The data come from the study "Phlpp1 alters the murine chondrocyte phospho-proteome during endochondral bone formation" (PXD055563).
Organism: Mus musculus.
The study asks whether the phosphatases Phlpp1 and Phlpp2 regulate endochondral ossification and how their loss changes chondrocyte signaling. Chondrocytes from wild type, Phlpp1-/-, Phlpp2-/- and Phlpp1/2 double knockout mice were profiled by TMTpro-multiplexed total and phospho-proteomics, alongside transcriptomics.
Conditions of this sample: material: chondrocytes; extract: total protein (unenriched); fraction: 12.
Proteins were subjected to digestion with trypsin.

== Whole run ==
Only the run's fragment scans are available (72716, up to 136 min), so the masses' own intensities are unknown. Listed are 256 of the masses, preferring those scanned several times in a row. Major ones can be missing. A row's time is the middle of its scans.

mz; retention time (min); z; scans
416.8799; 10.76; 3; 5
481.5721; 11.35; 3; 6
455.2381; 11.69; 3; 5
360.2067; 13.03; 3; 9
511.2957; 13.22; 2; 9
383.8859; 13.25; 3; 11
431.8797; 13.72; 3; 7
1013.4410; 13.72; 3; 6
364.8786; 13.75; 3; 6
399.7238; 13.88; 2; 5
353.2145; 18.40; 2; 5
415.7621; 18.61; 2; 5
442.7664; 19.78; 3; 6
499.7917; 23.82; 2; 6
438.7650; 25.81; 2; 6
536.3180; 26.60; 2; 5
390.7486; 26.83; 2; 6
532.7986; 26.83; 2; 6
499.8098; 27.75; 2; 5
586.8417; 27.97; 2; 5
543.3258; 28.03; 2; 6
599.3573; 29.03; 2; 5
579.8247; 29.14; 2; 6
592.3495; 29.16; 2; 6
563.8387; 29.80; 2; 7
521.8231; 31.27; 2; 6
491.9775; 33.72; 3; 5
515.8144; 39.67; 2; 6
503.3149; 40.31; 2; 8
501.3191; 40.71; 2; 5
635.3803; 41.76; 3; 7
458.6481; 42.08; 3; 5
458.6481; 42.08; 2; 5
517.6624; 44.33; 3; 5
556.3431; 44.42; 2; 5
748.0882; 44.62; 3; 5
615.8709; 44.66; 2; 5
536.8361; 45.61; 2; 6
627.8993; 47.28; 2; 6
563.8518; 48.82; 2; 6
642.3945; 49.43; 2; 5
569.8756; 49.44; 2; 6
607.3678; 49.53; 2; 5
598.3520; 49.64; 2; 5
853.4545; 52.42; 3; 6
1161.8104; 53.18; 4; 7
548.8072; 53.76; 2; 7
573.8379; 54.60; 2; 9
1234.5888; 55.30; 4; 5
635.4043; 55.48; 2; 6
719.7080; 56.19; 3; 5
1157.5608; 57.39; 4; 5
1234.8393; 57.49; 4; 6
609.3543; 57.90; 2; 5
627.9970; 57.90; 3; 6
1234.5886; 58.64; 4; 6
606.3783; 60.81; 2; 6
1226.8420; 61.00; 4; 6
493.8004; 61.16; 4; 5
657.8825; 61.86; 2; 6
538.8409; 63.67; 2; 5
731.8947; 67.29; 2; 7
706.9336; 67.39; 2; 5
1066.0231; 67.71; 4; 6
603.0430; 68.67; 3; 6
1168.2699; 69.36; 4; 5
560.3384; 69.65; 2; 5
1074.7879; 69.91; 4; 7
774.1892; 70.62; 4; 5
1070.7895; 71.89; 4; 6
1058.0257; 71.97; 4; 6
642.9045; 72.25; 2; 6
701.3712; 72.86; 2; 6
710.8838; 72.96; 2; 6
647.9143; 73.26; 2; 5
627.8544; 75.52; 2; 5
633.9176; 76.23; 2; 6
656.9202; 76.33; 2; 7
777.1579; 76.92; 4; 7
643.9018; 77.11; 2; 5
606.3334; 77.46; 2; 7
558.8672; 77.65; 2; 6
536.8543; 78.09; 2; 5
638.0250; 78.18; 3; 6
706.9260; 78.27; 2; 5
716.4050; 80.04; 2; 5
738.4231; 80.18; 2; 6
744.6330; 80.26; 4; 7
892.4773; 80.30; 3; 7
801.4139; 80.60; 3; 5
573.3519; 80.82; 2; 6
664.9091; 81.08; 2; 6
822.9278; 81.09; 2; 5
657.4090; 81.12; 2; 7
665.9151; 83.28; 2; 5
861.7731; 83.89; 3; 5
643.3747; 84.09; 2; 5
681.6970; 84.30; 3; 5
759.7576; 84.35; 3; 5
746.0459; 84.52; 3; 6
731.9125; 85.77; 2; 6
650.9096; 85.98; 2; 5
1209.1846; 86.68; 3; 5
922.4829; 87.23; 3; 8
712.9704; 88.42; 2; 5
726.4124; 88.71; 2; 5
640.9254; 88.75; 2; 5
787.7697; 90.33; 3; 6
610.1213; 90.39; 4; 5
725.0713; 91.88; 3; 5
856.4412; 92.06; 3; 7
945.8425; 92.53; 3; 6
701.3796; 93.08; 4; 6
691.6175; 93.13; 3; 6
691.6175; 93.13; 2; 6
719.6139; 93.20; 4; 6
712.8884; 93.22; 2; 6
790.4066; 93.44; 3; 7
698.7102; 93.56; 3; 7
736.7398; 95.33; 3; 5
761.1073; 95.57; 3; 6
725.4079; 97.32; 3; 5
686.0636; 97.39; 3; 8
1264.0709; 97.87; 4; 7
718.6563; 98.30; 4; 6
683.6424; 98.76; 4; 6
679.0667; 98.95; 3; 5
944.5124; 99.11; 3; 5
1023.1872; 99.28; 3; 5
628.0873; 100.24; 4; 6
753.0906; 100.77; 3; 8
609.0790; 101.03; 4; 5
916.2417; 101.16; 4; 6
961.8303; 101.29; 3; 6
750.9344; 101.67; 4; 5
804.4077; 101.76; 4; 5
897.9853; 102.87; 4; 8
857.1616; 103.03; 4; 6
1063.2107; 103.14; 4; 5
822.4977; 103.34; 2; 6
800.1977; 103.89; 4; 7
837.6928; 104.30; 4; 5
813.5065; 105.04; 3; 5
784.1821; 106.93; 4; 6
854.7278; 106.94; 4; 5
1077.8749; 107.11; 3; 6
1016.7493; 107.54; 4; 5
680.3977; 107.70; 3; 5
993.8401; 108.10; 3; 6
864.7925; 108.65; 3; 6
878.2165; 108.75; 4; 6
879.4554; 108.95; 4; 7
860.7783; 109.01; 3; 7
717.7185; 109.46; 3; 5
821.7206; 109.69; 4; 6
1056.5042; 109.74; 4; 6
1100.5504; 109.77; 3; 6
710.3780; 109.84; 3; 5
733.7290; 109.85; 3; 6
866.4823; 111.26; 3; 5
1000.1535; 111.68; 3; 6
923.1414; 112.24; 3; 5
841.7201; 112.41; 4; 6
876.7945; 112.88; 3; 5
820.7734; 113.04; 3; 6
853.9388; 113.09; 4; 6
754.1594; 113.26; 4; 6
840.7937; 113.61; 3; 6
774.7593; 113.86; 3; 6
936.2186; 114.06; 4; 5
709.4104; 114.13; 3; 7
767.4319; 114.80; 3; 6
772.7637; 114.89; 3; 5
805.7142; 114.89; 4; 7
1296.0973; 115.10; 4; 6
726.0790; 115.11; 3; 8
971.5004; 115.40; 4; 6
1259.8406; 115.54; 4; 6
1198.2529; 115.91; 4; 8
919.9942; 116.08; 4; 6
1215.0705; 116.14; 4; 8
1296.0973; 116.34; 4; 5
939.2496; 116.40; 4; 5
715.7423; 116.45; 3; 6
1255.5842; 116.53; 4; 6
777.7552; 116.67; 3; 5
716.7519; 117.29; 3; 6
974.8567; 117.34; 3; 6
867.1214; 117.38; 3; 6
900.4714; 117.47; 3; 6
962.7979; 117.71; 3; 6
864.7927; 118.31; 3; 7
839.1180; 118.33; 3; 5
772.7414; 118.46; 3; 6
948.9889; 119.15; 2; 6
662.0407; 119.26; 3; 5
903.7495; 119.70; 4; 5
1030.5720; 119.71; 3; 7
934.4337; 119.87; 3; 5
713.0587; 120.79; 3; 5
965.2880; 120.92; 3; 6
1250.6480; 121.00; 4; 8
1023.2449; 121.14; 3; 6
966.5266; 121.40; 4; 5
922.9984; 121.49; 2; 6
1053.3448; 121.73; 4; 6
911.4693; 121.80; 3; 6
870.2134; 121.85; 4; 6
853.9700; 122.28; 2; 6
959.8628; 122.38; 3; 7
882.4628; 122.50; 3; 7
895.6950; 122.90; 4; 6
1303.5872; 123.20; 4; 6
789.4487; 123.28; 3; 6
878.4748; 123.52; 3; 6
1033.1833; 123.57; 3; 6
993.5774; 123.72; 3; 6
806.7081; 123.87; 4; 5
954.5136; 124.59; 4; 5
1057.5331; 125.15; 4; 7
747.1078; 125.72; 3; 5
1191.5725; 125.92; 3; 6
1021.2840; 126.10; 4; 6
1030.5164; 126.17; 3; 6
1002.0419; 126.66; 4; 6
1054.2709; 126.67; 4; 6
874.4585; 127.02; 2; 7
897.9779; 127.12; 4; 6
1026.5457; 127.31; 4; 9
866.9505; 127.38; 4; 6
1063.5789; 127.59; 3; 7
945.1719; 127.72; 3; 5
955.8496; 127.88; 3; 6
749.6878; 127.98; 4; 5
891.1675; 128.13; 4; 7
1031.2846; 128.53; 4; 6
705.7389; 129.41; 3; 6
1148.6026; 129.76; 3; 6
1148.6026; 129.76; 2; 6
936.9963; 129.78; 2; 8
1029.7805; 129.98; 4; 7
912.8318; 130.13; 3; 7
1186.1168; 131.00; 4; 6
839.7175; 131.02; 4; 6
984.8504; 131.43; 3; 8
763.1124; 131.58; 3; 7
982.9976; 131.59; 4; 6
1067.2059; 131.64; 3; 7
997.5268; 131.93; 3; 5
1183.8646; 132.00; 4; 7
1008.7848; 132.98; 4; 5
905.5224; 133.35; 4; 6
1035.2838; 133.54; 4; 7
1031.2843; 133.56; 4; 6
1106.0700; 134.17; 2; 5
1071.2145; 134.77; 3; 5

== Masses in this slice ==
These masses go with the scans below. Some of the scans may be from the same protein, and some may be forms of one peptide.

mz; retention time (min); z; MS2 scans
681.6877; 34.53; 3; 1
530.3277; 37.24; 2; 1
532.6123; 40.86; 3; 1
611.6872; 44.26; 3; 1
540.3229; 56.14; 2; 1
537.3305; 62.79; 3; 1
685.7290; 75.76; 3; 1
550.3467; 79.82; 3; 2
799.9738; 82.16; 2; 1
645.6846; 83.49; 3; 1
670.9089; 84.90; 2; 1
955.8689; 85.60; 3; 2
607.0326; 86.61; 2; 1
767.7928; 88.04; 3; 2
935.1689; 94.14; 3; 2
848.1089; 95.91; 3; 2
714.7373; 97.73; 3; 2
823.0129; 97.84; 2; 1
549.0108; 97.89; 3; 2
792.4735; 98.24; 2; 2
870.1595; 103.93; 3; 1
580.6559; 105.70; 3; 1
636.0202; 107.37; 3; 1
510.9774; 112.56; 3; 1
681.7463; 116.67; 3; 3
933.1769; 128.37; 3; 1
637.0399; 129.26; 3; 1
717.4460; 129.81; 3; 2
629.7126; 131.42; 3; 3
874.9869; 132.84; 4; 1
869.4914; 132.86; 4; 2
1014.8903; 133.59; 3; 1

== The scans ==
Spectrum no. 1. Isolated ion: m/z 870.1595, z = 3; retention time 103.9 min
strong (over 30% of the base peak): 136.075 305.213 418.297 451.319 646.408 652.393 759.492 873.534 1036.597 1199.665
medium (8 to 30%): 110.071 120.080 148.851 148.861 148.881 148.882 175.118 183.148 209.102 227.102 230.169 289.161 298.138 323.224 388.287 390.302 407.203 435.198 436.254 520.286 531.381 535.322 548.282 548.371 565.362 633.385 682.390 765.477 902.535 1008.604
Peak labels:
m/z 451.319: y(1)
m/z 565.362: y(2)
m/z 652.393: y(3)
m/z 765.477: y(4)
m/z 902.535: y(5)
m/z 418.297: b(1)
m/z 531.381: b(2)
m/z 646.408: b(3)
m/z 759.492: b(4)
m/z 873.534: b(5)
m/z 1036.597: b(6)
m/z 1199.665: b(7)
m/z 390.302: a(1)
m/z 1008.604: a(6)
m/z 209.102: int. AH
m/z 227.102: int. PE
m/z 298.138: int. PEA
m/z 435.198: int. PEAH
m/z 548.282: int. PEAHL
m/z 110.071: immonium H
m/z 136.075: immonium Y
m/z 305.213: cleaved tag
Proposed peptide: (+304.21)-IIDINYYPIPEAHLSNK(+304.21) - 99%

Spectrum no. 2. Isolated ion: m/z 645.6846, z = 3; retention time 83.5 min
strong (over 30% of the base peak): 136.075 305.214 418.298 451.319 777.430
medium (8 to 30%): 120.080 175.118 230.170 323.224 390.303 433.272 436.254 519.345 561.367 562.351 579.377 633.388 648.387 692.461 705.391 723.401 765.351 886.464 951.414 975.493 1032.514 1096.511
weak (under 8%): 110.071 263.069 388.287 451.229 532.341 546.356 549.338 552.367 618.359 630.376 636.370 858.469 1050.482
Peak labels:
m/z 451.319: y(1)
m/z 579.377: y(2)
m/z 692.461: y(3)
m/z 418.298: b(1)
m/z 519.345: b(2)
m/z 648.387: b(3)
m/z 777.430: b(4)
m/z 1096.511: b(7)
m/z 561.367: y(2)-18
m/z 562.351: y(2)-17
m/z 630.376: b(3)-18
m/z 975.493: b(6)-64
m/z 1032.514: b(7)-64
m/z 390.303: a(1)
m/z 263.069: int. M(+15.99)D
m/z 120.080: immonium F
m/z 305.214: cleaved tag
Proposed peptide: (+304.21)-ITEEM(+15.99)DGFLQK(+304.21) - 99%
Further peaks fit a co-eluting peptide: (+304.21)-MISSYVGENAEFER/3 at m/z 645.99, with y(1) 175.118, y(3) 451.229, b(2) 549.338, b(3) 636.370, b(4) 723.401, y(6) 765.351, b(5) 886.464, y(8) 951.414, y(9) 1050.482

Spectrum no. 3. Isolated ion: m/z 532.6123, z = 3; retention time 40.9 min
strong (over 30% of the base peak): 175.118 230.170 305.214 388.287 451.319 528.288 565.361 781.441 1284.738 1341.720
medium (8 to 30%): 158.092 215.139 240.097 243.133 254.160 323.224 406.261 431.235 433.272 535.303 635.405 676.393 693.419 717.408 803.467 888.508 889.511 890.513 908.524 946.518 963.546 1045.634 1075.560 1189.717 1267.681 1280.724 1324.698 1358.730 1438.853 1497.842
Peak labels: no ion series assigned
Proposed peptide: unidentified

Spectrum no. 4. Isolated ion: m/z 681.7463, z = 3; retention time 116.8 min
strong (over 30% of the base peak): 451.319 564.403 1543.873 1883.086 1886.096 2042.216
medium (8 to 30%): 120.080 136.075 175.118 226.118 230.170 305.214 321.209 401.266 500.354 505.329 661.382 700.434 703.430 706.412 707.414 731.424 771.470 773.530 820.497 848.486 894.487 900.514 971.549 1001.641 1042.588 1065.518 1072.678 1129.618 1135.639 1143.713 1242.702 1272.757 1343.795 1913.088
Peak labels:
m/z 175.118: y(1)
m/z 500.354: y(4)
m/z 700.434: y(6)
m/z 771.470: y(7)
m/z 900.514: y(8)
m/z 971.549: y(9)
m/z 1042.588: y(10)
m/z 1129.618: y(11)
m/z 1242.702: y(12)
m/z 401.266: b(4)^2
m/z 1001.641: b(6)
m/z 1072.678: b(7)
m/z 1143.713: b(8)
m/z 1272.757: b(9)
m/z 1343.795: b(10)
m/z 1543.873: b(12)
m/z 305.214: cleaved tag
Proposed peptide: (+304.21)-RQVLLSAAEAAEVILR - 99%

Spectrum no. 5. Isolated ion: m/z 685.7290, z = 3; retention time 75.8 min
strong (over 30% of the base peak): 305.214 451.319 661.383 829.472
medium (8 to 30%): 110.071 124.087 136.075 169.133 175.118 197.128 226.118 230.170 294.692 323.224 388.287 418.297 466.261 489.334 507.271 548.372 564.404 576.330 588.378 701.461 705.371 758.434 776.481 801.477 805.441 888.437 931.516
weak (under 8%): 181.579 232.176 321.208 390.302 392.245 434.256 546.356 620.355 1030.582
Peak labels:
m/z 451.319: y(1)
m/z 588.378: y(2)
m/z 294.692: y(2)^2
m/z 701.461: y(3)
m/z 931.516: y(5)
m/z 466.261: y(5)^2
m/z 1030.582: y(6)
m/z 418.297: b(1)
m/z 489.334: b(2)
m/z 546.356: b(3)
m/z 661.383: b(4)
m/z 758.434: b(5)
m/z 829.472: b(6)
m/z 390.302: a(1)
m/z 801.477: a(6)
m/z 169.133: int. PV-28
m/z 197.128: int. PV
m/z 110.071: immonium H
m/z 305.214: cleaved tag
Proposed peptide: (+304.21)-LAGDPAPVVN(+0.98)DIHK(+304.21) - 95%

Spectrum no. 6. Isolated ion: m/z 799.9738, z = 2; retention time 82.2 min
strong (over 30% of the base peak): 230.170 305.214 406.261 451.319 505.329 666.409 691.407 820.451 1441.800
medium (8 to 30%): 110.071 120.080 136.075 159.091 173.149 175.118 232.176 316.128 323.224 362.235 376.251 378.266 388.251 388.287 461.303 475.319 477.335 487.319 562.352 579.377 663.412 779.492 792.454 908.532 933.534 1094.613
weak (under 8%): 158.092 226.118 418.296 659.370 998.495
Peak labels:
m/z 451.319: y(1)
m/z 579.377: y(2)
m/z 666.409: y(3)
m/z 779.492: y(4)
m/z 908.532: y(5)
m/z 1094.613: y(6)
m/z 406.261: b(1)
m/z 505.329: b(2)
m/z 691.407: b(3)
m/z 820.451: b(4)
m/z 933.534: b(5)
m/z 562.352: y(2)-17
m/z 487.319: b(2)-18
m/z 378.266: a(1)
m/z 477.335: a(2)
m/z 663.412: a(3)
m/z 792.454: a(4)
m/z 316.128: int. WE
m/z 159.091: immonium W
m/z 305.214: cleaved tag
Proposed peptide: (+304.21)-TVWEISQK(+304.21) - 99%

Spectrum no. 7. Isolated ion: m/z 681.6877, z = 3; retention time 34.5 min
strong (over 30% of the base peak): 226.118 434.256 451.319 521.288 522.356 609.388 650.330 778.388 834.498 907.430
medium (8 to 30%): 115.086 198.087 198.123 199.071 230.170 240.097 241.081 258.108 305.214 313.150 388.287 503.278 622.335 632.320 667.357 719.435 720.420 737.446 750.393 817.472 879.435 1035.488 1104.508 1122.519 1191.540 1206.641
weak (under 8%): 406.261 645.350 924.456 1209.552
Peak labels:
m/z 451.319: y(1)
m/z 522.356: y(2)
m/z 609.388: y(3)
m/z 737.446: y(4)
m/z 834.498: y(5)
m/z 434.256: b(1)
m/z 521.288: b(2)
m/z 650.330: b(3)
m/z 778.388: b(4)
m/z 907.430: b(5)
m/z 1035.488: b(6)
m/z 1122.519: b(7)
m/z 1209.552: b(8)
m/z 719.435: y(4)-18
m/z 720.420: y(4)-17
m/z 817.472: y(5)-17
m/z 503.278: b(2)-18
m/z 632.320: b(3)-18
m/z 1104.508: b(7)-18
m/z 1191.540: b(8)-18
m/z 406.261: a(1)
m/z 622.335: a(3)
m/z 750.393: a(4)
m/z 879.435: a(5)
m/z 198.123: int. PQ-28
m/z 226.118: int. PQ
m/z 240.097: int. EQ-18
m/z 258.108: int. EQ
m/z 313.150: int. SPQ
m/z 305.214: cleaved tag
Proposed peptide: (+304.21)-ESEQEQSSPQSAK(+304.21) - 99%

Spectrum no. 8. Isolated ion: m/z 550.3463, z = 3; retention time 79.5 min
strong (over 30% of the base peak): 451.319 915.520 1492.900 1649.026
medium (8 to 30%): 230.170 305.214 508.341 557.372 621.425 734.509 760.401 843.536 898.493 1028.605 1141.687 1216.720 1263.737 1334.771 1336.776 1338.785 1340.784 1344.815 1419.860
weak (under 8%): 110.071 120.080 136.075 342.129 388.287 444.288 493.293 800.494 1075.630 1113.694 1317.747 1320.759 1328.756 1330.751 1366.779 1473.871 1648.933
Peak labels:
m/z 451.319: y(1)
m/z 508.341: y(2)
m/z 621.425: y(3)
m/z 734.509: y(4)
m/z 1075.630: y(7)
m/z 800.494: b(4)
m/z 915.520: b(5)
m/z 1028.605: b(6)
m/z 1141.687: b(7)
m/z 557.372: b(2)-17
m/z 898.493: b(5)-17
m/z 1113.694: a(7)
m/z 1649.026: precursor
m/z 342.129: int. PED
m/z 305.214: cleaved tag
Proposed peptide: (+304.21)-RIPEDILGK(+304.21) - 99%

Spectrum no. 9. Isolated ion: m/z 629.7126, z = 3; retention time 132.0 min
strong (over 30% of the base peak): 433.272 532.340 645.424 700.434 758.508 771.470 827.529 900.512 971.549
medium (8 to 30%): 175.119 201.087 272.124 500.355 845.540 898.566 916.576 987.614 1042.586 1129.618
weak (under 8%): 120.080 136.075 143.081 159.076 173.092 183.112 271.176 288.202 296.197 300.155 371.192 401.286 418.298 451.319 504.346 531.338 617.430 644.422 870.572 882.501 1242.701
Compared with scan 4, this peptide measures about 156.10 Da lighter. Shared peaks include that scan's y(4), y(6), y(7), y(8), y(9), y(10), y(11) and y(12). Shifted by that mass: scan 4's b(6) to 845.540 (b(5) here), b(7) to 916.576 (b(6) here), b(8) to 987.614 (b(7) here).
Peak labels:
m/z 175.119: y(1)
m/z 288.202: y(2)
m/z 401.286: y(3)
m/z 500.355: y(4)
m/z 700.434: y(6)
m/z 771.470: y(7)
m/z 900.512: y(8)
m/z 971.549: y(9)
m/z 1042.586: y(10)
m/z 1129.618: y(11)
m/z 1242.701: y(12)
m/z 433.272: b(1)
m/z 532.340: b(2)
m/z 645.424: b(3)
m/z 758.508: b(4)
m/z 845.540: b(5)
m/z 916.576: b(6)
m/z 987.614: b(7)
m/z 271.176: y(2)-17
m/z 882.501: y(8)-18
m/z 827.529: b(5)-18
m/z 898.566: b(6)-18
m/z 504.346: a(2)
m/z 617.430: a(3)
m/z 143.081: int. AA
m/z 159.076: int. SA
m/z 173.092: int. AE-28
m/z 201.087: int. AE
m/z 272.124: int. AAE
m/z 300.155: int. AEV
m/z 371.192: int. AAEV
Proposed peptide: (+304.21)-QVLLSAAEAAEVILR - 99%

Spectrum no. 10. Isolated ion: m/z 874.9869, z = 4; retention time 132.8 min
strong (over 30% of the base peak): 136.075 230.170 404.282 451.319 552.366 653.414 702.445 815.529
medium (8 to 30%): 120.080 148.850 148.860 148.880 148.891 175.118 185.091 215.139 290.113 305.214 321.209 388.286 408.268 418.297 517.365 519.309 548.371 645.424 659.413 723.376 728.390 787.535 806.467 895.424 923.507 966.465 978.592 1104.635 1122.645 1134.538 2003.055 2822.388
Peak labels:
m/z 451.319: y(1)
m/z 552.366: y(2)
m/z 653.414: y(3)
m/z 923.507: y(15)^2
m/z 404.282: b(1)
m/z 517.365: b(2)
m/z 645.424: b(3)
m/z 702.445: b(4)
m/z 815.529: b(5)
m/z 978.592: b(6)
m/z 1122.645: b(8)
m/z 2003.055: b(16)
m/z 1104.635: b(8)-18
m/z 787.535: a(5)
m/z 215.139: int. TL
m/z 136.075: immonium Y
m/z 305.214: cleaved tag
Proposed peptide: (+304.21)-VIQGLYSGVTTVELDTLAAETAATLTTK(+304.21) plus a sodium ion in place of a proton (+21.982 Da), site not determined - 40%

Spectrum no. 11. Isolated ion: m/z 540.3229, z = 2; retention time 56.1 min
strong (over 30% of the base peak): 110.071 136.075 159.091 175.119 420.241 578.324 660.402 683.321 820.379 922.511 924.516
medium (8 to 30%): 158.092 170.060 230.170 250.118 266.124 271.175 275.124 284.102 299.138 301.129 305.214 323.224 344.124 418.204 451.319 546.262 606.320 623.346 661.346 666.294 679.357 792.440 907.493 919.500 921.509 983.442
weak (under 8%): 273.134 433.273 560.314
Peak labels:
m/z 175.119: y(1)
m/z 660.402: y(6)
m/z 420.241: b(1)
m/z 679.357: b(4)
m/z 792.440: b(5)
m/z 158.092: y(1)-17
m/z 271.175: y(2)-17
m/z 661.346: b(4)-18
m/z 305.214: cleaved tag
Proposed peptide: (+304.21)-DASTLIR - 65%

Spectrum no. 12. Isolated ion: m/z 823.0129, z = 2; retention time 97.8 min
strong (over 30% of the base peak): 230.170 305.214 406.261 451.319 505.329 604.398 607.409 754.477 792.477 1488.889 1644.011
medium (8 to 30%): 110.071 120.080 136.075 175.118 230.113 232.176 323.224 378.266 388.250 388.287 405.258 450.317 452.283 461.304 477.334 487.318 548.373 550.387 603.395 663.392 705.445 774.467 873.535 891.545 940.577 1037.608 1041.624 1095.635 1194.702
Peak labels:
m/z 451.319: y(1)
m/z 550.387: y(2)
m/z 607.409: y(3)
m/z 754.477: y(4)
m/z 940.577: y(6)
m/z 1041.624: y(7)
m/z 406.261: b(1)
m/z 505.329: b(2)
m/z 604.398: b(3)
m/z 705.445: b(4)
m/z 792.477: b(5)
m/z 891.545: b(6)
m/z 1095.635: b(8)
m/z 1194.702: b(9)
m/z 487.318: b(2)-18
m/z 774.467: b(5)-18
m/z 873.535: b(6)-18
m/z 378.266: a(1)
m/z 477.334: a(2)
m/z 120.080: immonium F
m/z 305.214: cleaved tag
Proposed peptide: (+304.21)-TVVTSVFGVK(+304.21) - 99%

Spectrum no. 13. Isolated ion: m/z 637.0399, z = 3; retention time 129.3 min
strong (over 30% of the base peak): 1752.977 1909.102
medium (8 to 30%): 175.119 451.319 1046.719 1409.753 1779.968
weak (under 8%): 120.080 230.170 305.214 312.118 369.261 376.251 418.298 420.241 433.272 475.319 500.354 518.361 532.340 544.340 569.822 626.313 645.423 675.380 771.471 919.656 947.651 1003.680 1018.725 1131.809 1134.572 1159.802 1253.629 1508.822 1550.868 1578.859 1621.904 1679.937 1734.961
Peak labels:
m/z 175.119: y(1)
m/z 500.354: y(4)
m/z 771.471: y(7)
m/z 433.272: b(1)
m/z 532.340: b(2)
m/z 645.423: b(3)
m/z 1409.753: b(11)
m/z 1508.822: b(12)
m/z 1621.904: b(13)
m/z 1134.572: y(11)-17
m/z 1909.102: precursor
m/z 305.214: cleaved tag
Proposed peptide: (+304.21)-QVLLSAAEAAEVILR with a sodium ion in place of a proton (+21.982 Da) (unlocalised) - 40%

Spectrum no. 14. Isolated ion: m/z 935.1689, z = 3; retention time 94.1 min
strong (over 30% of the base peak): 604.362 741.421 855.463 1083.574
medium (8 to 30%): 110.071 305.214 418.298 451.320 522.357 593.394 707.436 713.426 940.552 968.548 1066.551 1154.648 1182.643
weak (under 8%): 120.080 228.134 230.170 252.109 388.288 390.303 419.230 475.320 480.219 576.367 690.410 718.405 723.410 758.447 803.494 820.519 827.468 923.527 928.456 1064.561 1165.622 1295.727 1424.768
Peak labels:
m/z 451.320: y(1)
m/z 522.357: y(2)
m/z 418.298: b(1)
m/z 475.320: b(2)
m/z 604.362: b(3)
m/z 741.421: b(4)
m/z 855.463: b(5)
m/z 968.548: b(6)
m/z 723.410: b(4)-18
m/z 419.230: b(5)-18^2
m/z 390.303: a(1)
m/z 576.367: a(3)
m/z 713.426: a(4)
m/z 827.468: a(5)
m/z 940.552: a(6)
m/z 228.134: int. NI
m/z 252.109: int. HN
m/z 110.071: immonium H
m/z 120.080: immonium F
m/z 305.214: cleaved tag
Proposed peptide: (+304.21)-LGEHNIN(-17.03)VLEGNEQFVNSAK(+304.21) - 10%; alternatively (+304.21)-LGEHNINVLEGN(-17.03)EQFVNSAK(+304.21) - 10%; alternatively (+304.21)-LGEHNINVLEGNEQFVN(-17.03)SAK(+304.21) - 10%; alternatively (+304.21)-LGEHNINVLEGNEQ(-17.03)FVNSAK(+304.21) - 10%

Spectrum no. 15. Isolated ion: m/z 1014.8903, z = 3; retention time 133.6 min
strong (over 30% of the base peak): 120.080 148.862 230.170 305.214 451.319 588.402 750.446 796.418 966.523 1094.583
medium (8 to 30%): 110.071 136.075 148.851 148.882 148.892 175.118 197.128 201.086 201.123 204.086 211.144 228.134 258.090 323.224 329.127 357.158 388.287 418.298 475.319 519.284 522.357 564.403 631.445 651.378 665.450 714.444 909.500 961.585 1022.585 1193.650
Peak labels:
m/z 451.319: y(1)
m/z 564.403: y(2)
m/z 665.450: y(3)
m/z 1022.585: y(6)
m/z 475.319: b(2)
m/z 588.402: b(3)
m/z 796.418: b(5)
m/z 909.500: b(6)
m/z 966.523: b(7)
m/z 1094.583: b(9)
m/z 1193.650: b(10)
m/z 228.134: int. GLG
m/z 357.158: int. VC(+57.02)P
m/z 305.214: cleaved tag
Proposed peptide: (+304.21)-GLLC(+47.98)GLGAGVAEAVVVVC(+57.02)PMETIK(+304.21) - 40%

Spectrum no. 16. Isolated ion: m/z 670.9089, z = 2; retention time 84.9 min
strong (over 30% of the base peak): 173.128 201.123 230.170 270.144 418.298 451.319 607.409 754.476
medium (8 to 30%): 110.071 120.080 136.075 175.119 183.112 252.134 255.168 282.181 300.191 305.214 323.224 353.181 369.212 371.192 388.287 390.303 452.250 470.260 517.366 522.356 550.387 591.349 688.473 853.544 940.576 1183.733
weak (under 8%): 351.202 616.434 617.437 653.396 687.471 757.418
Against scan 12, the neutral mass is about 304.21 Da lighter. The peaks in common include scan 12's y(1), y(2), y(3), y(4) and y(6). Shifted by that mass: scan 12's b(2) to 201.123, b(3) to 300.191.
Peak labels:
m/z 451.319: y(1)
m/z 550.387: y(2)
m/z 607.409: y(3)
m/z 754.476: y(4)
m/z 853.544: y(5)
m/z 940.576: y(6)
m/z 201.123: b(2)
m/z 300.191: b(3)
m/z 183.112: b(2)-18
m/z 282.181: b(3)-18
m/z 470.260: b(5)-18
m/z 173.128: a(2)
m/z 120.080: immonium F
m/z 305.214: cleaved tag
Proposed peptide: TVVTSVFGVK(+304.21) - 99%

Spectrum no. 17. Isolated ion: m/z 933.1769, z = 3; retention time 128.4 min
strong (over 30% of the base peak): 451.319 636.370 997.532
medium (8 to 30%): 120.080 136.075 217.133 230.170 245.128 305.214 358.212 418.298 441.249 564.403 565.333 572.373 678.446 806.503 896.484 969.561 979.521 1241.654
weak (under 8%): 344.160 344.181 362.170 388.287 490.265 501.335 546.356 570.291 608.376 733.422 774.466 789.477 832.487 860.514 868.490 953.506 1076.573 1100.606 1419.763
Peak labels:
m/z 451.319: y(1)
m/z 564.403: y(2)
m/z 678.446: y(3)
m/z 806.503: y(4)
m/z 969.561: y(5)
m/z 1100.606: y(6)
m/z 418.298: b(1)
m/z 565.333: b(2)
m/z 636.370: b(3)
m/z 733.422: b(4)
m/z 896.484: b(5)
m/z 997.532: b(6)
m/z 1241.654: b(8)
m/z 789.477: y(4)-17
m/z 501.335: b(2)-64
m/z 572.373: b(3)-64
m/z 832.487: b(5)-64
m/z 979.521: b(6)-18
m/z 1076.573: b(7)-18
m/z 608.376: a(3)
m/z 868.490: a(5)
m/z 217.133: int. PF-28
m/z 245.128: int. PF
m/z 344.160: int. PYT-18
m/z 344.181: int. LTE
m/z 358.212: int. PFL
m/z 362.170: int. PYT
m/z 120.080: immonium F
m/z 136.075: immonium Y
m/z 305.214: cleaved tag
Proposed peptide: (+304.21)-LM(+15.99)APYTPFLTELMYQNLK(+304.21) - 99%

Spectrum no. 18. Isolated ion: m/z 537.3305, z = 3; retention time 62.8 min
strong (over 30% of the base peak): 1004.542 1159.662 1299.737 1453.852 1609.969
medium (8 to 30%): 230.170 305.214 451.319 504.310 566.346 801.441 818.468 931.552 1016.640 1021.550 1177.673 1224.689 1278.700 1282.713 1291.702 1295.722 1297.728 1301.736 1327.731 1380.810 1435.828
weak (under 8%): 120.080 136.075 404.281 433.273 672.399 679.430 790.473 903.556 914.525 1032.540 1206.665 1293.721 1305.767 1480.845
Peak labels:
m/z 451.319: y(1)
m/z 566.346: y(2)
m/z 679.430: y(3)
m/z 404.281: b(1)
m/z 818.468: b(4)
m/z 931.552: b(5)
m/z 1159.662: b(7)
m/z 672.399: b(3)-17
m/z 801.441: b(4)-17
m/z 914.525: b(5)-17
m/z 790.473: a(4)
m/z 903.556: a(5)
m/z 1609.969: precursor
m/z 305.214: cleaved tag
Proposed peptide: (+304.21)-VREELIDK(+304.21) - 99%

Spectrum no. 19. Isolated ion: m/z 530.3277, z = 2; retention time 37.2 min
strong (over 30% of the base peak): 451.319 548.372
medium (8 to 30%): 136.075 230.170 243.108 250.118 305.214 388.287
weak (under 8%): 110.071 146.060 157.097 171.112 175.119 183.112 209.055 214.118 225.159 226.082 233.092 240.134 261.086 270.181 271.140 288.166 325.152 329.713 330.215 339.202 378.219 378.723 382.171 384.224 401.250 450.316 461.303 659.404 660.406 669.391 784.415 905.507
Peak labels:
m/z 451.319: y(1)
m/z 548.372: y(2)
m/z 171.112: b(2)
m/z 270.181: b(3)
m/z 384.224: b(4)
m/z 659.404: y(3)-17
m/z 157.097: int. GV
m/z 214.118: int. VN
m/z 243.108: int. NQ
m/z 271.140: int. GVN
m/z 305.214: cleaved tag
Proposed peptide: IGVNQPK(+304.21) - 95%

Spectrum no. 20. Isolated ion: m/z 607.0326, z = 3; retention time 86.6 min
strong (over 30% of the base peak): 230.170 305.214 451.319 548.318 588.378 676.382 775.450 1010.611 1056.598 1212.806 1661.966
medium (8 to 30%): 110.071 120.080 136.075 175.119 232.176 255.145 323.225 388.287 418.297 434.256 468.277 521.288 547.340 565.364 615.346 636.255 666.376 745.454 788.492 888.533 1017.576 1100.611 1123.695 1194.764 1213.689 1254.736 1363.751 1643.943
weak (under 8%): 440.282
Peak labels:
m/z 451.319: y(1)
m/z 588.378: y(2)
m/z 434.256: b(1)
m/z 547.340: b(2)
m/z 676.382: b(3)
m/z 775.450: b(4)
m/z 888.533: b(5)
m/z 1017.576: b(6)
m/z 1254.736: y(8)-18
m/z 1100.611: b(7)-18
m/z 1213.689: b(8)-18
m/z 110.071: immonium H
m/z 305.214: cleaved tag
Proposed peptide: (+304.21)-EIEVIETLHK(+304.21) - 99%

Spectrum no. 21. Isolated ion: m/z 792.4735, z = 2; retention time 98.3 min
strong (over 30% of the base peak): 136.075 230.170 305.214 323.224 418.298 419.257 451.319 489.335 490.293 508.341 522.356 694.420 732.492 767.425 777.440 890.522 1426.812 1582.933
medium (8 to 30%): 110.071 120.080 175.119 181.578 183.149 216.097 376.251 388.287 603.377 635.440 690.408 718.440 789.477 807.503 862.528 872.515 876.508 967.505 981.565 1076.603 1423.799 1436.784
Peak labels:
m/z 451.319: y(1)
m/z 508.341: y(2)
m/z 694.420: y(3)
m/z 807.503: y(4)
m/z 981.565: y(6)
m/z 419.257: b(1)
m/z 490.293: b(2)
m/z 603.377: b(3)
m/z 690.408: b(4)
m/z 777.440: b(5)
m/z 890.522: b(6)
m/z 1076.603: b(7)
m/z 872.515: b(6)-18
m/z 862.528: a(6)
m/z 305.214: cleaved tag
Proposed peptide: (+304.21)-NALSSLWGK(+304.21) - 99%

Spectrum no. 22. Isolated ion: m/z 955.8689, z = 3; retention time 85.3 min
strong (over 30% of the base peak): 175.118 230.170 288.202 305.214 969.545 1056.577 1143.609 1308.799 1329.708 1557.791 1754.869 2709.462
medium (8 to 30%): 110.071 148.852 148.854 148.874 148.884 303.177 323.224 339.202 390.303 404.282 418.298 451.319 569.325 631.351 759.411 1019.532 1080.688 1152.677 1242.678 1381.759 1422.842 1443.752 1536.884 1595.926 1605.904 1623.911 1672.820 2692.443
Peak labels:
m/z 175.118: y(1)
m/z 303.177: y(2)
m/z 631.351: y(5)
m/z 759.411: y(6)
m/z 969.545: y(8)
m/z 1056.577: y(9)
m/z 1143.609: y(10)
m/z 1242.678: y(11)
m/z 1329.708: y(12)
m/z 1443.752: y(13)
m/z 1557.791: y(14)
m/z 1672.820: y(15)
m/z 418.298: b(1)
m/z 1080.688: b(4)
m/z 1308.799: b(6)
m/z 1422.842: b(7)
m/z 1536.884: b(8)
m/z 1623.911: b(9)
m/z 1605.904: b(9)-18
m/z 390.303: a(1)
m/z 1595.926: a(9)
m/z 339.202: int. PLQ
m/z 305.214: cleaved tag
Proposed peptide: (+304.21)-LK(+304.21)ETIDNNSVSSPLQSLQQR - 99%

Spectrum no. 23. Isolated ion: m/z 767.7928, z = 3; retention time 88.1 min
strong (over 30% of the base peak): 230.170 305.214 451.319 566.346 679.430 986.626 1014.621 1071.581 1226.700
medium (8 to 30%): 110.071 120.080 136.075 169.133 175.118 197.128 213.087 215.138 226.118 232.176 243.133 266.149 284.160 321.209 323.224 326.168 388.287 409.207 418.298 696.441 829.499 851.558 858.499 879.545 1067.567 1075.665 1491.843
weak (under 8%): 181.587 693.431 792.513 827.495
Peak labels:
m/z 451.319: y(1)
m/z 566.346: y(2)
m/z 679.430: y(3)
m/z 792.513: y(4)
m/z 879.545: y(5)
m/z 1075.665: y(7)
m/z 851.558: b(2)
m/z 1014.621: b(3)
m/z 1226.700: b(5)
m/z 1491.843: b(8)-18
m/z 986.626: a(3)
m/z 169.133: int. PV-28
m/z 197.128: int. PV
m/z 213.087: int. PD
m/z 266.149: int. PVS-18
m/z 284.160: int. PVS
m/z 409.207: int. PDPV
m/z 136.075: immonium Y
m/z 305.214: cleaved tag
Proposed peptide: (+304.21)-K(+304.21)NYPDPVSIIDK(+304.21) - 99%

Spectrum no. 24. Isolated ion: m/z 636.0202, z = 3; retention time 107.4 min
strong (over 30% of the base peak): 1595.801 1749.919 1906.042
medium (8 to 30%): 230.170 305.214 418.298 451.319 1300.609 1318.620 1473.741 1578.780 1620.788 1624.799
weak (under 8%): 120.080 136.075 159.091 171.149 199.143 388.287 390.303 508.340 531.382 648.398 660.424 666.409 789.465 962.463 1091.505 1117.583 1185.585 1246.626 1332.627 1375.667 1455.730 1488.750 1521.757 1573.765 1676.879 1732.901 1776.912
Peak labels:
m/z 451.319: y(1)
m/z 1117.583: y(7)
m/z 1246.626: y(8)
m/z 1375.667: y(9)
m/z 1488.750: y(10)
m/z 418.298: b(1)
m/z 531.382: b(2)
m/z 660.424: b(3)
m/z 789.465: b(4)
m/z 1455.730: b(10)
m/z 390.303: a(1)
m/z 1906.042: precursor
m/z 305.214: cleaved tag
Proposed peptide: (+304.21)-LIEEVMIGEDK(+304.21), carrying a sodium ion in place of a proton (+21.982 Da) at an undetermined site - 40%

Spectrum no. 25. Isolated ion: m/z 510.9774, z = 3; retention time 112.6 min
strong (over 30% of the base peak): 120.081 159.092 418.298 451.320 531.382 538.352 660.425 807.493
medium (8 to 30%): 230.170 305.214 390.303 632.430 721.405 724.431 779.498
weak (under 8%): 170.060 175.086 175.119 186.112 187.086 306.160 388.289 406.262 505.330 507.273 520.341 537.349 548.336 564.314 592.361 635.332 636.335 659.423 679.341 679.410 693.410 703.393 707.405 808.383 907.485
Peak labels:
m/z 451.320: y(1)
m/z 538.352: y(2)
m/z 724.431: y(3)
m/z 418.298: b(1)
m/z 531.382: b(2)
m/z 660.425: b(3)
m/z 807.493: b(4)
m/z 520.341: y(2)-18
m/z 707.405: y(3)-17
m/z 390.303: a(1)
m/z 632.430: a(3)
m/z 779.498: a(4)
m/z 120.081: immonium F
m/z 159.092: immonium W
m/z 305.214: cleaved tag
Proposed peptide: (+304.21)-ILEFWSK(+304.21) - 99%

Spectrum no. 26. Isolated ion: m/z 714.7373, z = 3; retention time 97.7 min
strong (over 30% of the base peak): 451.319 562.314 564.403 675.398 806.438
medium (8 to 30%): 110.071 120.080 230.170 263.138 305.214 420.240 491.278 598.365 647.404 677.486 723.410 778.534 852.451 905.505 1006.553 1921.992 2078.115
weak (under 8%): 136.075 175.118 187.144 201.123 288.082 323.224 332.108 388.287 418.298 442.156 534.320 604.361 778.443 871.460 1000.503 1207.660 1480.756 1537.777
Peak labels:
m/z 451.319: y(1)
m/z 564.403: y(2)
m/z 677.486: y(3)
m/z 778.534: y(4)
m/z 420.240: b(1)
m/z 491.278: b(2)
m/z 562.314: b(3)
m/z 675.398: b(4)
m/z 806.438: b(5)
m/z 905.505: b(6)
m/z 1006.553: b(7)
m/z 534.320: a(3)
m/z 647.404: a(4)
m/z 778.443: a(5)
m/z 201.123: int. VT
m/z 288.082: int. N(+0.98)DG
m/z 332.108: int. TN(+0.98)D
m/z 305.214: cleaved tag
Proposed peptide: (+304.21)-DAALMVTN(+0.98)DGATILK(+304.21) - 90%

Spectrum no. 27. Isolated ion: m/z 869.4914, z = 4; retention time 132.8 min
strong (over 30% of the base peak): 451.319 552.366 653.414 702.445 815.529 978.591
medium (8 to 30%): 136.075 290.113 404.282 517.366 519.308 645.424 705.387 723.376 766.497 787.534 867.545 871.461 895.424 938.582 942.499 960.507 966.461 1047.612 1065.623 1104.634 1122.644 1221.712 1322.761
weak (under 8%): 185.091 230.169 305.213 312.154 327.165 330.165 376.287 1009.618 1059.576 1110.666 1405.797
Peak labels:
m/z 451.319: y(1)
m/z 552.366: y(2)
m/z 653.414: y(3)
m/z 766.497: y(4)
m/z 867.545: y(5)
m/z 938.582: y(6)
m/z 1009.618: y(7)
m/z 1110.666: y(8)
m/z 404.282: b(1)
m/z 517.366: b(2)
m/z 645.424: b(3)
m/z 702.445: b(4)
m/z 815.529: b(5)
m/z 978.591: b(6)
m/z 1065.623: b(7)
m/z 1122.644: b(8)
m/z 1221.712: b(9)
m/z 1322.761: b(10)
m/z 1047.612: b(7)-18
m/z 1104.634: b(8)-18
m/z 1405.797: b(11)-18
m/z 376.287: a(1)
m/z 787.534: a(5)
m/z 312.154: int. TVE-18
m/z 330.165: int. TVE
m/z 136.075: immonium Y
m/z 305.213: cleaved tag
Proposed peptide: (+304.21)-VIQGLYSGVTTVELDTLAAETAATLTTK(+304.21) - 99%

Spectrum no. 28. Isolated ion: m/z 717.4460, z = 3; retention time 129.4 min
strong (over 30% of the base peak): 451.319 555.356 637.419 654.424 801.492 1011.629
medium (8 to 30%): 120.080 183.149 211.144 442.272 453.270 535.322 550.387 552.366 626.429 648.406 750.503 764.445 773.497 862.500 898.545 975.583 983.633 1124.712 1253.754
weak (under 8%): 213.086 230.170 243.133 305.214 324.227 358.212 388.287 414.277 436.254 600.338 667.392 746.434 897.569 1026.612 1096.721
Peak labels:
m/z 451.319: y(1)
m/z 550.387: y(2)
m/z 637.419: y(3)
m/z 750.503: y(4)
m/z 897.569: y(5)
m/z 1026.612: y(6)
m/z 442.272: b(1)
m/z 555.356: b(2)
m/z 654.424: b(3)
m/z 801.492: b(4)
m/z 898.545: b(5)
m/z 1011.629: b(6)
m/z 1124.712: b(7)
m/z 1253.754: b(8)
m/z 414.277: a(1)
m/z 626.429: a(3)
m/z 773.497: a(4)
m/z 983.633: a(6)
m/z 1096.721: a(7)
m/z 183.149: int. PL-28
m/z 211.144: int. PL
m/z 243.133: int. LE
m/z 324.227: int. PLL
m/z 358.212: int. FPL
m/z 453.270: int. PLLE
m/z 600.338: int. PLLEF
m/z 120.080: immonium F
m/z 305.214: cleaved tag
Proposed peptide: (+304.21)-HLVFPLLEFLSVK(+304.21) - 99%
Further peaks fit a co-eluting peptide: (+304.21)-MVLVDLPGVINTVTSGMAPDTK(+304.21)/4 at m/z 717.40, with b(2) 535.322, y(2) 552.366, b(3) 648.406, y(3) 667.392, y(4) 764.445, b(5) 862.500, b(6) 975.583

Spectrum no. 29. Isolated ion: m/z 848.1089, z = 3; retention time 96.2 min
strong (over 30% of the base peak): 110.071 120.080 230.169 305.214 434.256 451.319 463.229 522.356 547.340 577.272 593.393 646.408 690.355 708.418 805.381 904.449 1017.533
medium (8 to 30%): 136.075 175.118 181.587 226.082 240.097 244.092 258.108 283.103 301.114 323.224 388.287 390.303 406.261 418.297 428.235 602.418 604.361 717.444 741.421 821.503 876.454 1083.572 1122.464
Peak labels: no ion series assigned
Proposed peptide: not identified

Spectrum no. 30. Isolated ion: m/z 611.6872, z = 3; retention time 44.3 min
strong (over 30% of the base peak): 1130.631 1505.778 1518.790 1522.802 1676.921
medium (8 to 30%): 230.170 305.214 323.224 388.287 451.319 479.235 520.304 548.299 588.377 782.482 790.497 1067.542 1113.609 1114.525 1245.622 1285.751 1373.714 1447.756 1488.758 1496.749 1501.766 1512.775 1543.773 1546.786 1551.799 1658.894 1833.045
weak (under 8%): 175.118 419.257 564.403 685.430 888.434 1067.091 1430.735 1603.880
Peak labels:
m/z 451.319: y(1)
m/z 564.403: y(2)
m/z 790.497: y(4)
m/z 1285.751: y(8)
m/z 419.257: b(2)
m/z 548.299: b(3)
m/z 520.304: a(3)
m/z 1833.045: precursor
m/z 305.214: cleaved tag
Proposed peptide: (+304.21)-GGEPNQRPELK(+304.21) - 90%

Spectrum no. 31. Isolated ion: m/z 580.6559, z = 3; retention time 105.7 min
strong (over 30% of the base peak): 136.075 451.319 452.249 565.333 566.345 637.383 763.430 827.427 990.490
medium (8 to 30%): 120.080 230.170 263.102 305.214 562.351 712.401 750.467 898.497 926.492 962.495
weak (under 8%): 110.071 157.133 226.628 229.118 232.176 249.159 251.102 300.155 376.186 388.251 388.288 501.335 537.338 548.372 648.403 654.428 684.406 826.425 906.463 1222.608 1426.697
Peak labels:
m/z 451.319: y(1)
m/z 566.345: y(2)
m/z 637.383: y(3)
m/z 750.467: y(4)
m/z 452.249: b(1)
m/z 565.333: b(2)
m/z 712.401: b(3)
m/z 827.427: b(4)
m/z 990.490: b(5)
m/z 501.335: b(2)-64
m/z 648.403: b(3)-64
m/z 763.430: b(4)-64
m/z 926.492: b(5)-64
m/z 537.338: a(2)
m/z 684.406: a(3)
m/z 962.495: a(5)
m/z 263.102: int. FD
m/z 300.155: int. LAD
m/z 376.186: int. LFD
m/z 120.080: immonium F
m/z 136.075: immonium Y
m/z 305.214: cleaved tag
Proposed peptide: (+304.21)-M(+15.99)LFDYLADK(+304.21) - 99%

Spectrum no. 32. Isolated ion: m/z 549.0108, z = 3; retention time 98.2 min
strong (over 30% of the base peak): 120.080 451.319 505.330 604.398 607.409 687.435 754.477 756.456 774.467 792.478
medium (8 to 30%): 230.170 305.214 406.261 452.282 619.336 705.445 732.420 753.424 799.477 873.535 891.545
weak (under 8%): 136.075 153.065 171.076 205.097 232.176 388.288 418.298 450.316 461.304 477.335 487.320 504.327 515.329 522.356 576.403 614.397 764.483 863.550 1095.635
Same neutral mass as scan 12, in a different charge state and at about the same time. Recurring here: scan 12's b(3), b(4), b(5), b(6), b(8), y(1), y(3) and y(4).
Peak labels:
m/z 451.319: y(1)
m/z 607.409: y(3)
m/z 754.477: y(4)
m/z 406.261: b(1)
m/z 505.330: b(2)
m/z 604.398: b(3)
m/z 705.445: b(4)
m/z 792.478: b(5)
m/z 891.545: b(6)
m/z 1095.635: b(8)
m/z 487.320: b(2)-18
m/z 687.435: b(4)-18
m/z 774.467: b(5)-18
m/z 873.535: b(6)-18
m/z 477.335: a(2)
m/z 576.403: a(3)
m/z 764.483: a(5)
m/z 863.550: a(6)
m/z 205.097: int. FG
m/z 120.080: immonium F
m/z 305.214: cleaved tag
Proposed peptide: (+304.21)-TVVTSVFGVK(+304.21) - 99%

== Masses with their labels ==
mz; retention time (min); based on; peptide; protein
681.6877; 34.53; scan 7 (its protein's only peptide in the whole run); (+304.21)-ESEQEQSSPQSAK(+304.21); Lrrc42 (rests on one peptide)
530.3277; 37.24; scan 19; IGVNQPK(+304.21); Cct2
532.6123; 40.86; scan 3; unknown; -
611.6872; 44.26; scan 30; (+304.21)-GGEPNQRPELK(+304.21); Dag1
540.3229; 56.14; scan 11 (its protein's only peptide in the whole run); (+304.21)-DASTLIR (uncertain); Camk1d, if the peptide is right (rests on one peptide)
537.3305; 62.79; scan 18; (+304.21)-VREELIDK(+304.21); Iars1
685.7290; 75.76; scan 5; (+304.21)-LAGDPAPVVN(+0.98)DIHK(+304.21); Dag1
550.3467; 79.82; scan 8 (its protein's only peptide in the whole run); (+304.21)-RIPEDILGK(+304.21); Map2k2 (rests on one peptide)
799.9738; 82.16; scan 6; (+304.21)-TVWEISQK(+304.21); Rrm1
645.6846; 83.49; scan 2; (+304.21)-ITEEM(+15.99)DGFLQK(+304.21); Pmm2
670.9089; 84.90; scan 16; TVVTSVFGVK(+304.21); Iars1
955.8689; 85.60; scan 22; (+304.21)-LK(+304.21)ETIDNNSVSSPLQSLQQR; Eif3e
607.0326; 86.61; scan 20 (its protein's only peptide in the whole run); (+304.21)-EIEVIETLHK(+304.21); Orc6 (rests on one peptide)
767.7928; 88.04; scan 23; (+304.21)-K(+304.21)NYPDPVSIIDK(+304.21); Iars1
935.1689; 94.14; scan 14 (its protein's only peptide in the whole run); (+304.21)-LGEHNIN(-17.03)VLEGNEQFVNSAK(+304.21) (only a guess); Try4 (or a close relative), if the peptide is right (rests on one peptide)
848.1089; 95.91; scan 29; unknown; -
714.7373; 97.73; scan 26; (+304.21)-DAALMVTN(+0.98)DGATILK(+304.21); Cct2
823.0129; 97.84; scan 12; (+304.21)-TVVTSVFGVK(+304.21); Iars1
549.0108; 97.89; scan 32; (+304.21)-TVVTSVFGVK(+304.21); Iars1
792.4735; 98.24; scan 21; (+304.21)-NALSSLWGK(+304.21); Eif3e
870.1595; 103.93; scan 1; (+304.21)-IIDINYYPIPEAHLSNK(+304.21); Rrm1
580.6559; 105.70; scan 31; (+304.21)-M(+15.99)LFDYLADK(+304.21); Eif3e
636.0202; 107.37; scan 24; (+304.21)-LIEEVMIGEDK(+304.21) with a sodium ion in place of a proton (+21.982 Da) (unlocalised) (only a guess); Cct2, if the peptide is right
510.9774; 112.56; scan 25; (+304.21)-ILEFWSK(+304.21); Iars1
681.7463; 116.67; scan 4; (+304.21)-RQVLLSAAEAAEVILR; Cct2
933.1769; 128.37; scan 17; (+304.21)-LM(+15.99)APYTPFLTELMYQNLK(+304.21); Iars1
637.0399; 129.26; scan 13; (+304.21)-QVLLSAAEAAEVILR and a sodium ion in place of a proton (+21.982 Da), position not fixed by the fragments (only a guess); Cct2, if the peptide is right
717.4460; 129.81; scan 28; (+304.21)-HLVFPLLEFLSVK(+304.21); Eif3e
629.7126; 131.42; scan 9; (+304.21)-QVLLSAAEAAEVILR; Cct2
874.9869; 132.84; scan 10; (+304.21)-VIQGLYSGVTTVELDTLAAETAATLTTK(+304.21), carrying a sodium ion in place of a proton (+21.982 Da) at an undetermined site (only a guess); Rrm1, if the peptide is right
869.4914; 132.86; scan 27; (+304.21)-VIQGLYSGVTTVELDTLAAETAATLTTK(+304.21); Rrm1
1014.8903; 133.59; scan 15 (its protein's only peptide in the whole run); (+304.21)-GLLC(+47.98)GLGAGVAEAVVVVC(+57.02)PMETIK(+304.21) (only a guess); Slc25a1, if the peptide is right (rests on one peptide)

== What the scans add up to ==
- Scans 1, 6 and 27: 3 peptides of Ribonucleoside-diphosphate reductase large subunit (Rrm1, P07742). These scans cover residues 43-70, 480-496 and 682-689 of its 792 residues. Scan 10 may belong here too.
- Scans 4, 9, 19 and 26: 4 peptides of T-complex protein 1 subunit beta (Cct2, P80314). These scans cover residues 58-72, 224-230 and 501-516 of its 535 residues. Scans 13 and 24 may belong here too.
- Scans 5 and 30: 2 peptides of Dystroglycan 1 (Dag1, Q62165). These scans cover residues 488-498 and 610-623 of its 893 residues.
- Scans 12, 16, 17, 18, 23, 25 and 32: 5 peptides of Isoleucine--tRNA ligase, cytoplasmic (Iars1, Q8BU30). These scans cover residues 18-24, 606-617, 768-785, 809-816 and 1116-1125 of its 1262 residues.
- Scans 21, 22, 28 and 31: 4 peptides of Eukaryotic translation initiation factor 3 subunit E (Eif3e, P60229). These scans cover residues 17-29, 112-120, 164-172 and 192-211 of its 445 residues.